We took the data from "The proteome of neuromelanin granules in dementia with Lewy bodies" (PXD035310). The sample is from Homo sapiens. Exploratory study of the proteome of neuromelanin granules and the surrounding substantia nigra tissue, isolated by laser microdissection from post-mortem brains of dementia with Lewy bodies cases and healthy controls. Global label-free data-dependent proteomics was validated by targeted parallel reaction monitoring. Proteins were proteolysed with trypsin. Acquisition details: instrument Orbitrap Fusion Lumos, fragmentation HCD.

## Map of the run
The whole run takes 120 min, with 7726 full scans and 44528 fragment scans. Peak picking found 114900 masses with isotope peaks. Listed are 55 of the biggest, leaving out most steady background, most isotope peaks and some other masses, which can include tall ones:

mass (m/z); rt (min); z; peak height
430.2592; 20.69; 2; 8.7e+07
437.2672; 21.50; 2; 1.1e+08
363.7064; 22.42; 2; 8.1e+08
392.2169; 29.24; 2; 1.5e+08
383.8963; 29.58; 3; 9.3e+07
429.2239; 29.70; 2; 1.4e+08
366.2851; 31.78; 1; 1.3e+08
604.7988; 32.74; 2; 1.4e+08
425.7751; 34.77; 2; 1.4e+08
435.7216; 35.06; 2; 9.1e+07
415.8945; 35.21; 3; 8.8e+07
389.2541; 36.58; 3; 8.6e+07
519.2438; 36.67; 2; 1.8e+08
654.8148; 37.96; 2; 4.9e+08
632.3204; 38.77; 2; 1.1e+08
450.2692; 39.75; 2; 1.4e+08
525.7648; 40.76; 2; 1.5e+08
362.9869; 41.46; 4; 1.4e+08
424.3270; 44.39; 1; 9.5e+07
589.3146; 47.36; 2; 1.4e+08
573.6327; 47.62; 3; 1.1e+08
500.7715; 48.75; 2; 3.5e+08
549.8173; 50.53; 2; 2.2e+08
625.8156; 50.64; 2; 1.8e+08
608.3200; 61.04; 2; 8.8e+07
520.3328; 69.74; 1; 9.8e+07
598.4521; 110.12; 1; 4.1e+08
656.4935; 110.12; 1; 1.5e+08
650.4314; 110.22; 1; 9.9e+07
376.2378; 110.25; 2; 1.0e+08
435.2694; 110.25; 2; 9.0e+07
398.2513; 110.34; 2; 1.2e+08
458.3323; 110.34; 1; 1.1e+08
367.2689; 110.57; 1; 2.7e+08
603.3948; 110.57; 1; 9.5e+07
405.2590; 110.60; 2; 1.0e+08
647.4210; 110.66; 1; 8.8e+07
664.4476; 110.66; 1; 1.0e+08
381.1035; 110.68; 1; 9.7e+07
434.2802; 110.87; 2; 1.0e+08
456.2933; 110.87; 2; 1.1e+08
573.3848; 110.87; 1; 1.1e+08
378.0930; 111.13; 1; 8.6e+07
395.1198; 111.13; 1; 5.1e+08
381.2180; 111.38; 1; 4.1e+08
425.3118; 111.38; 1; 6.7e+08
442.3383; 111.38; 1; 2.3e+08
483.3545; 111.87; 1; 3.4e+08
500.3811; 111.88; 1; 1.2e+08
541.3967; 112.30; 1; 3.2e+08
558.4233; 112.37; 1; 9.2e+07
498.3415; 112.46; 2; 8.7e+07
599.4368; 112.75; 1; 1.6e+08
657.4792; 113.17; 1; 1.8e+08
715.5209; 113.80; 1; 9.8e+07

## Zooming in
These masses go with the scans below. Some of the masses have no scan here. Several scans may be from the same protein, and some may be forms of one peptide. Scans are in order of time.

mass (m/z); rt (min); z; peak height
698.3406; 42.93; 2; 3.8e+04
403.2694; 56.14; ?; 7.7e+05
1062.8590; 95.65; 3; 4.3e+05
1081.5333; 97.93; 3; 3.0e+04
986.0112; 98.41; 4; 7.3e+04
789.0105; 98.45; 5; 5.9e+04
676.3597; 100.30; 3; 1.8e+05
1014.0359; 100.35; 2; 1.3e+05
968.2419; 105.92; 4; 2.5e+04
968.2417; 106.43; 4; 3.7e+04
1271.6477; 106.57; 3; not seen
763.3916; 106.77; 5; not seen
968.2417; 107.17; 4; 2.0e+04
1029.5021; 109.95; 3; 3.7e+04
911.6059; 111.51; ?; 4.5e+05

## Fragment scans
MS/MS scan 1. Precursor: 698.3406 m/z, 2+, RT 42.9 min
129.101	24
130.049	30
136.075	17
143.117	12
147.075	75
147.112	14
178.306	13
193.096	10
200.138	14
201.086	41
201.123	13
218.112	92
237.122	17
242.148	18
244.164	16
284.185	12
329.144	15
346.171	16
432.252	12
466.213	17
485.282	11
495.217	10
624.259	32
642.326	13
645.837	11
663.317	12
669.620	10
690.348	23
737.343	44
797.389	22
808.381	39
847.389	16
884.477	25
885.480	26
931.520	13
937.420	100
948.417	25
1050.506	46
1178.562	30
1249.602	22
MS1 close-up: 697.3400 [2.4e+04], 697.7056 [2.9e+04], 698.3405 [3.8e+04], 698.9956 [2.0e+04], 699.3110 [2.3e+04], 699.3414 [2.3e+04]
Labelled peaks: 147.075 [y1+] | 218.112 [y2+] | 346.171 [y3+] | 495.217 [b4+] | 624.259 [b5+] | 737.343 [b6+] | 808.381 [b7+] | 937.420 [b8+] | 1050.506 [b9+] | 1178.562 [b10+] | 1249.602 [b11+] | 130.049 [y1-NH3+] | 201.086 [y2-NH3+] | 329.144 [y3-NH3+] | 242.148 [int LQ]
Sequence: VHEEEIAELQAQ 0.99

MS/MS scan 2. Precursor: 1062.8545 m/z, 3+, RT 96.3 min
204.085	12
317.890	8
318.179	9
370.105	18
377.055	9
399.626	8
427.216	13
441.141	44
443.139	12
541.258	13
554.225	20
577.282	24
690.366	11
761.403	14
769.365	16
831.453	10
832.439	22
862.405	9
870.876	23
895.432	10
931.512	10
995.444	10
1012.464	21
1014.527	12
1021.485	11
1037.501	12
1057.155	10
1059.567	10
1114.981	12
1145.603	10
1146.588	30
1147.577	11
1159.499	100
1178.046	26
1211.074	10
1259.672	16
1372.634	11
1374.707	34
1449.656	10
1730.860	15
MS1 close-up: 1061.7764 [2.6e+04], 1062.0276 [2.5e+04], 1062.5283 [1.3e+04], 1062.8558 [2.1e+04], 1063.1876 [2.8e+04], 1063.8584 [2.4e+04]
Labelled peaks: 577.282 [y5+] | 690.366 [y6+] | 761.403 [y7+] | 832.439 [y8+] | 931.512 [y9+] | 1059.567 [y10+] | 1146.588 [y11+] | 1259.672 [y12+] | 1374.707 [y13+] | 1730.860 [y16+] | 1014.527 [y19++] | 1012.464 [b10+] | 1159.499 [b11+] | 1178.046 [b22++] | 995.444 [b10-NH3+] | 427.216 [int PSLE] | 541.258 [int PSLEN]
Sequence: RSYSSSSGSLM[Oxidation]PSLENLDLSQVAAISN[Deamidated]DLK 0.80; alternatively something else 0.20

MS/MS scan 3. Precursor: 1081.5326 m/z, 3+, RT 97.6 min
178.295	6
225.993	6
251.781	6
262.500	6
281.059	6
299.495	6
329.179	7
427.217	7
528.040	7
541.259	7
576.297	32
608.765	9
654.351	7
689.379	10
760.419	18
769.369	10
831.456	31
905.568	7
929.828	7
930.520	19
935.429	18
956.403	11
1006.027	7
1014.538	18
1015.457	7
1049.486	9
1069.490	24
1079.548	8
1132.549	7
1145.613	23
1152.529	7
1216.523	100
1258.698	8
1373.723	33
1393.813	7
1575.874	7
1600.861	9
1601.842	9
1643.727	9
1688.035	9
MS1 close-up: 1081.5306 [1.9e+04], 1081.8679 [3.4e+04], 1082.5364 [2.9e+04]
Labelled peaks: 576.297 [y5+] | 689.379 [y6+] | 760.419 [y7+] | 831.456 [y8+] | 930.520 [y9+] | 1145.613 [y11+] | 1258.698 [y12+] | 1373.723 [y13+] | 1600.861 [y15+] | 956.403 [b9+] | 1069.490 [b10+] | 1216.523 [b11+] | 608.765 [b11++] | 935.429 [b17++] | 1049.486 [b19++] | 1152.529 [b11-CH4SO+] | 329.179 [int LSQ] | 427.217 [int PSLE] | 541.259 [int PSLEN]
Sequence: [Carbamidomethyl]-RSYSSSSGSLM[Oxidation]PSLENLDLSQVAAISNDLK 0.25; alternatively something else 0.75

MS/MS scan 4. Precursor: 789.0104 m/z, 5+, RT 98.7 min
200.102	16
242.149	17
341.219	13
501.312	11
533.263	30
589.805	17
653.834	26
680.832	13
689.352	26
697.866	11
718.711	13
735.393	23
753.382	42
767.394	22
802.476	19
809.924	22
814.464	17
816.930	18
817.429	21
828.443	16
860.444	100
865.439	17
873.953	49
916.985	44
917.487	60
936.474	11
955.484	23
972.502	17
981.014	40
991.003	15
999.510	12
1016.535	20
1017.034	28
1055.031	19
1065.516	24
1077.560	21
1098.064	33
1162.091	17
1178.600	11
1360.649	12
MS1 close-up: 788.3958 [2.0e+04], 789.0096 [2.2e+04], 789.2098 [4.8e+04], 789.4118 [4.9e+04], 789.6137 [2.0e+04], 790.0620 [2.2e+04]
Labelled peaks: 814.464 [y8+] | 767.394 [y14++] | 816.930 [y15++] | 860.444 [y16++] | 916.985 [y17++] | 981.014 [y18++] | 1016.535 [y19++] | 1098.064 [y20++] | 1162.091 [y21++] | 865.439 [b7+] | 936.474 [b8+] | 1065.516 [b9+] | 533.263 [b9++] | 1178.600 [b10+] | 589.805 [b10++] | 653.834 [b11++] | 689.352 [b12++] | 753.382 [b13++] | 809.924 [b14++] | 873.953 [b15++] | 955.484 [b16++] | 991.003 [b17++] | 1055.031 [b18++] | 735.393 [y14-CH4SO++] | 828.443 [y16-CH4SO++] | 972.502 [y18-NH3++] | 200.102 [int QA] | 242.149 [int LQ] | 817.429 [y15++ iso1] | 917.487 [y17++ iso1] | 1017.034 [y19++ iso1]
Sequence: KVHEEEIAELQAQIQYAQISVEM[Oxidation]DVTKPDLSAALK 0.90

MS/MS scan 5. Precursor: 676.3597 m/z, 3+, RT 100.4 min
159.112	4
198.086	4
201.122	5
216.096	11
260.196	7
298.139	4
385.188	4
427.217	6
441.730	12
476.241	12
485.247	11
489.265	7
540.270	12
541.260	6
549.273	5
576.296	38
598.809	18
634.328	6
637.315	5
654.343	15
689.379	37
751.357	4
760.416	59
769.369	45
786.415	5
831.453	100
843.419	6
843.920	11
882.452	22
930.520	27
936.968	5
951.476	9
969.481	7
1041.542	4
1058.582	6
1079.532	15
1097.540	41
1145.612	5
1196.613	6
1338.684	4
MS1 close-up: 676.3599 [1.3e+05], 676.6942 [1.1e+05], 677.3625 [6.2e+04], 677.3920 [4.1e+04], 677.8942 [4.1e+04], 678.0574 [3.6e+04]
Labelled peaks: 260.196 [y2+] | 489.265 [y4+] | 576.296 [y5+] | 689.379 [y6+] | 760.416 [y7+] | 831.453 [y8+] | 930.520 [y9+] | 1058.582 [y10+] | 1145.612 [y11+] | 427.217 [b4+] | 541.260 [b5+] | 654.343 [b6+] | 769.369 [b7+] | 882.452 [b8+] | 969.481 [b9+] | 1097.540 [b10+] | 1196.613 [b11+] | 1338.684 [b13+] | 637.315 [b6-NH3+] | 751.357 [b7-H2O+] | 951.476 [b9-H2O+] | 1079.532 [b10-H2O+] | 198.086 [int SQ-H2O] | 201.122 [int SL] | 216.096 [int SQ]
Sequence: PSLENLDLSQVAAISNDLK 0.99

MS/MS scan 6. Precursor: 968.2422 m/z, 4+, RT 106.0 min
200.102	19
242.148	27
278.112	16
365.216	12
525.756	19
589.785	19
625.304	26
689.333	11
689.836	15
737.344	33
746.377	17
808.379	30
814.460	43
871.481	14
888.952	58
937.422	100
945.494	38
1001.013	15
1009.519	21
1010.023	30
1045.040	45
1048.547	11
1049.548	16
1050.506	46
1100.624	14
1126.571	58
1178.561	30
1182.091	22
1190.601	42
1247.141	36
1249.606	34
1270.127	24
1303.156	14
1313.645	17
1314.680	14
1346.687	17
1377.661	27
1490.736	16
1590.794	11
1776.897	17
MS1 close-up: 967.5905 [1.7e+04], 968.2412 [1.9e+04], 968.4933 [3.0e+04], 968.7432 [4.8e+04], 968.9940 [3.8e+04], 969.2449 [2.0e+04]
Labelled peaks: 814.460 [y8+] | 1100.624 [y10+] | 1590.794 [y14+] | 1776.897 [y16+] | 888.952 [y16++] | 945.494 [y17++] | 1009.519 [y18++] | 1045.040 [y19++] | 1126.571 [y20++] | 1190.601 [y21++] | 1247.141 [y22++] | 1346.687 [y24++] | 737.344 [b6+] | 808.379 [b7+] | 937.422 [b8+] | 1050.506 [b9+] | 525.756 [b9++] | 1178.561 [b10+] | 589.785 [b10++] | 1249.606 [b11+] | 625.304 [b11++] | 1377.661 [b12+] | 689.333 [b12++] | 1490.736 [b13+] | 1001.013 [y18-NH3++] | 1182.091 [y21-NH3++] | 200.102 [int QA] | 242.148 [int LQ] | 689.836 [b12++ iso1] | 1010.023 [y18++ iso1]
Sequence: VHEEEIAELQAQIQYAQISVEM[Oxidation]DVTK[Carbamidomethyl]PDLSAALK 0.30; alternatively VHEEEIAELQAQIQYAQISVEM[Oxidation]DVTKPD[Carbamidomethyl]LSAALK 0.05; alternatively something else 0.65
Same sequence; the site is what is uncertain.

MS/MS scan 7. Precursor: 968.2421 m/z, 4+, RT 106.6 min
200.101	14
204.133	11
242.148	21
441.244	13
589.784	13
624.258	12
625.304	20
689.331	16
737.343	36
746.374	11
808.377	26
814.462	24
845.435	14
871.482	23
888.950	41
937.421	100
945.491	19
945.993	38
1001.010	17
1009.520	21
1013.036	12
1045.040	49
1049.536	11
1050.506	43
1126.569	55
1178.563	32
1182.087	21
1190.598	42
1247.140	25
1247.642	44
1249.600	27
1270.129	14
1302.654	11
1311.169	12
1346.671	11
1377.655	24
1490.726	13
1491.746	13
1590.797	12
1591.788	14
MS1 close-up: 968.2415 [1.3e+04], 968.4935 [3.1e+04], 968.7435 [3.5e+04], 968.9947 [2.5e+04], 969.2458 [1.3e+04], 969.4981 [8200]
Labelled peaks: 204.133 [y1+] | 871.482 [y8+] | 1590.797 [y14+] | 845.435 [y15++] | 888.950 [y16++] | 945.491 [y17++] | 1009.520 [y18++] | 1045.040 [y19++] | 1126.569 [y20++] | 1190.598 [y21++] | 1247.140 [y22++] | 1311.169 [y23++] | 624.258 [b5+] | 737.343 [b6+] | 808.377 [b7+] | 937.421 [b8+] | 1050.506 [b9+] | 1178.563 [b10+] | 589.784 [b10++] | 1249.600 [b11+] | 625.304 [b11++] | 1377.655 [b12+] | 689.331 [b12++] | 1490.726 [b13+] | 1001.010 [y18-NH3++] | 1013.036 [y19-CH4SO++] | 1182.087 [y21-NH3++] | 1302.654 [y23-NH3++] | 200.101 [int QA] | 242.148 [int LQ] | 441.244 [int LQAQ] | 945.993 [y17++ iso1] | 1247.642 [y22++ iso1] | 1591.788 [y14+ iso1]
Sequence: VHEEEIAELQAQIQYAQISVEM[Oxidation]DVTKPDLSAALK[Carbamidomethyl] 0.25; alternatively VHEEEIAELQAQIQYAQISVEM[Oxidation]DVTK[Carbamidomethyl]PDLSAALK 0.15; alternatively VHEEEIAELQAQIQYAQISVEM[Oxidation]DVTKPD[Carbamidomethyl]LSAALK 0.10; alternatively VHEEEIAELQAQIQYAQISVEM[Oxidation]D[Carbamidomethyl]VTKPDLSAALK 0.10; alternatively something else 0.40
Same sequence; the site is what is uncertain.

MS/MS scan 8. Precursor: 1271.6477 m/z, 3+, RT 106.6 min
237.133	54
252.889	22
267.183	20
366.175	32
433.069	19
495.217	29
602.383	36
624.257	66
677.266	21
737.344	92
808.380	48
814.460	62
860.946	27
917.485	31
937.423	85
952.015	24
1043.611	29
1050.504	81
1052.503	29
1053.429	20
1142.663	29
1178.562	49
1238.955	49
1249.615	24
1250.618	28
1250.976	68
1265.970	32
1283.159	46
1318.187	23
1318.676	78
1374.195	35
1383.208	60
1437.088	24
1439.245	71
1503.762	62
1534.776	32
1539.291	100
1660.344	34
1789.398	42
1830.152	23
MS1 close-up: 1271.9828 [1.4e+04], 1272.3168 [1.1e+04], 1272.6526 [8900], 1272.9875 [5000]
Compared with scan 4, the neutral mass is about 128.09 Da lighter. Shared peaks include that scan's y8+. Moved by the same mass: scan 4's b7+ to 737.344 (b6+ here), b8+ to 808.380 (b7+ here), b9+ to 937.423 (b8+ here), b10+ to 1050.504 (b9+ here).
Labelled peaks: 602.383 [y6+] | 814.460 [y8+] | 1043.611 [y10+] | 1142.663 [y11+] | 1318.187 [y24++] | 237.133 [b2+] | 366.175 [b3+] | 495.217 [b4+] | 624.257 [b5+] | 737.344 [b6+] | 808.380 [b7+] | 937.423 [b8+] | 1050.504 [b9+] | 1178.562 [b10+] | 1249.615 [b11+] | 1265.970 [prec-NH3+++] | 1250.618 [b11+ iso1]
Sequence: VHEEEIAELQAQIQYAQISVEM[Oxidation]DVTKPDLSAALK 0.90

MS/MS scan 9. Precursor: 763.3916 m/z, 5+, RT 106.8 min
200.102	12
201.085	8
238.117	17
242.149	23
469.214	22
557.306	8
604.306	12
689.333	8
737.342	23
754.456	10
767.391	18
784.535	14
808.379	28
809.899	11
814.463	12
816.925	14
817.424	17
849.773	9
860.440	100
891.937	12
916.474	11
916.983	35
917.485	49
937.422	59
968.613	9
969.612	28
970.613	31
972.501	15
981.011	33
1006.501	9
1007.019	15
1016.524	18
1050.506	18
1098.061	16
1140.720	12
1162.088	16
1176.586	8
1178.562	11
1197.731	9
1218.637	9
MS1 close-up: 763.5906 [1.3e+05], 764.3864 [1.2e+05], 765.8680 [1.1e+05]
Same neutral mass as scan 8, in a different charge state and at about the same time. Shared peaks include scan 8's b6+, b7+, b8+, b9+, b10+ and y8+.
Labelled peaks: 814.463 [y8+] | 767.391 [y14++] | 816.925 [y15++] | 860.440 [y16++] | 916.983 [y17++] | 981.011 [y18++] | 1016.524 [y19++] | 1098.061 [y20++] | 1162.088 [y21++] | 1218.637 [y22++] | 737.342 [b6+] | 808.379 [b7+] | 937.422 [b8+] | 469.214 [b8++] | 1050.506 [b9+] | 1178.562 [b10+] | 689.333 [b12++] | 809.899 [b14++] | 972.501 [y18-NH3++] | 200.102 [int QA] | 201.085 [int AE] | 242.149 [int LQ] | 817.424 [y15++ iso1] | 917.485 [y17++ iso1]
Sequence: VHEEEIAELQAQIQYAQISVEM[Oxidation]DVTKPDLSAALK 0.90

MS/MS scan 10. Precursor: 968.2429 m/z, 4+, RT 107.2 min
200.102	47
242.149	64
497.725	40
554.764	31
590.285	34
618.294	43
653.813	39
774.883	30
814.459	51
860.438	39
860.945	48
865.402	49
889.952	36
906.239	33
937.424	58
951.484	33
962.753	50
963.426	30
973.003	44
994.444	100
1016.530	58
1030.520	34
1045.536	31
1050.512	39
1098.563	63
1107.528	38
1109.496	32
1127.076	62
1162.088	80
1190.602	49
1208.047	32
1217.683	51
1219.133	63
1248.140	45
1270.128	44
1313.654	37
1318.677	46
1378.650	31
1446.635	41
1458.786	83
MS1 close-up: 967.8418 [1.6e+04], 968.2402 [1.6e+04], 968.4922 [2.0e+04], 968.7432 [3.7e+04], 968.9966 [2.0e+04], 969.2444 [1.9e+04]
Labelled peaks: 814.459 [y8+] | 860.438 [y16++] | 1016.530 [y19++] | 1162.088 [y21++] | 865.402 [b7+] | 994.444 [b8+] | 497.725 [b8++] | 1107.528 [b9+] | 618.294 [b10++] | 653.813 [b11++] | 860.945 [y16++ iso1]
Sequence: [Carbamidomethyl]-VHEEEIAELQAQIQYAQISVEM[Oxidation]DVTKPDLSAALK 0.15; alternatively VH[Carbamidomethyl]EEEIAELQAQIQYAQISVEM[Oxidation]DVTKPDLSAALK 0.10; alternatively something else 0.75
Same sequence; the site is what is uncertain.

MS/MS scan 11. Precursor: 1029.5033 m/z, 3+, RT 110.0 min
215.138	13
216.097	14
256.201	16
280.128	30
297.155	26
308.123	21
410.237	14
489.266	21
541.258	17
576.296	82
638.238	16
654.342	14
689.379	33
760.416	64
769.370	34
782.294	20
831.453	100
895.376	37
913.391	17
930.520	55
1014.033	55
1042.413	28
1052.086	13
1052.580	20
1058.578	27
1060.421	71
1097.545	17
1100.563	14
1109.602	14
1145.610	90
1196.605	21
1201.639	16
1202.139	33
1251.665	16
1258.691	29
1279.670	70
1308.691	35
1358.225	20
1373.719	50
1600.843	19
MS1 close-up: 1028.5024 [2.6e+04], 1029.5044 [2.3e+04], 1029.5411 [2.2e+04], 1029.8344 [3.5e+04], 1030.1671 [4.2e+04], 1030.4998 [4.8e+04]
Labelled peaks: 489.266 [y4+] | 576.296 [y5+] | 689.379 [y6+] | 760.416 [y7+] | 831.453 [y8+] | 930.520 [y9+] | 1058.578 [y10+] | 1145.610 [y11+] | 1258.691 [y12+] | 1373.719 [y13+] | 1600.843 [y15+] | 1014.033 [y19++] | 308.123 [b2+] | 913.391 [b9+] | 1060.421 [b10+] | 638.238 [b6-H2O+] | 782.294 [b8-H2O+] | 895.376 [b9-H2O+] | 1042.413 [b10-H2O+] | 280.128 [a2+] | 216.097 [int SQ] | 541.258 [int PSLEN] | 654.342 [int PSLENL]
Sequence: [Carbamidomethyl]-SYSSSSGSLM[Oxidation]PSLENLDLSQVAAISNDLK 0.35; alternatively something else 0.65

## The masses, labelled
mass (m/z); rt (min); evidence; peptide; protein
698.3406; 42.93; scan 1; VHEEEIAELQAQ; NEFL
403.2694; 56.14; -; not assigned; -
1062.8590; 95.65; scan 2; RSYSSSSGSLM[Oxidation]PSLENLDLSQVAAISN[Deamidated]DLK (uncertain); NEFL, if the peptide is right
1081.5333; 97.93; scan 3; [Carbamidomethyl]-RSYSSSSGSLM[Oxidation]PSLENLDLSQVAAISNDLK (only a guess); NEFL, if the peptide is right
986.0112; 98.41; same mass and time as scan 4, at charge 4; KVHEEEIAELQAQIQYAQISVEM[Oxidation]DVTKPDLSAALK; NEFL
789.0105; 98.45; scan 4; KVHEEEIAELQAQIQYAQISVEM[Oxidation]DVTKPDLSAALK; NEFL
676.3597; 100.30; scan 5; PSLENLDLSQVAAISNDLK; NEFL
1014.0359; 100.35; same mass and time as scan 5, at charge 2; PSLENLDLSQVAAISNDLK; NEFL
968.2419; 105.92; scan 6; VHEEEIAELQAQIQYAQISVEM[Oxidation]DVTK[Carbamidomethyl]PDLSAALK (only a guess); NEFL, if the peptide is right
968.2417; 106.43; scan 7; VHEEEIAELQAQIQYAQISVEM[Oxidation]DVTKPDLSAALK[Carbamidomethyl] (only a guess); NEFL, if the peptide is right
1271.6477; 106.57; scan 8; VHEEEIAELQAQIQYAQISVEM[Oxidation]DVTKPDLSAALK; NEFL
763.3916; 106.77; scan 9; VHEEEIAELQAQIQYAQISVEM[Oxidation]DVTKPDLSAALK; NEFL
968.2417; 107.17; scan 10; [Carbamidomethyl]-VHEEEIAELQAQIQYAQISVEM[Oxidation]DVTKPDLSAALK (only a guess); NEFL, if the peptide is right
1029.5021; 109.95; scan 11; [Carbamidomethyl]-SYSSSSGSLM[Oxidation]PSLENLDLSQVAAISNDLK (only a guess); NEFL, if the peptide is right
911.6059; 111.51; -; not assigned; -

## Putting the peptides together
- Scans 1, 4, 5, 8 and 9: 4 peptides of Neurofilament light polypeptide (NEFL, P07196). These scans cover residues 66-84 and 225-259 of its 543 residues. Scans 2, 3, 6, 7, 10 and 11 may belong here too.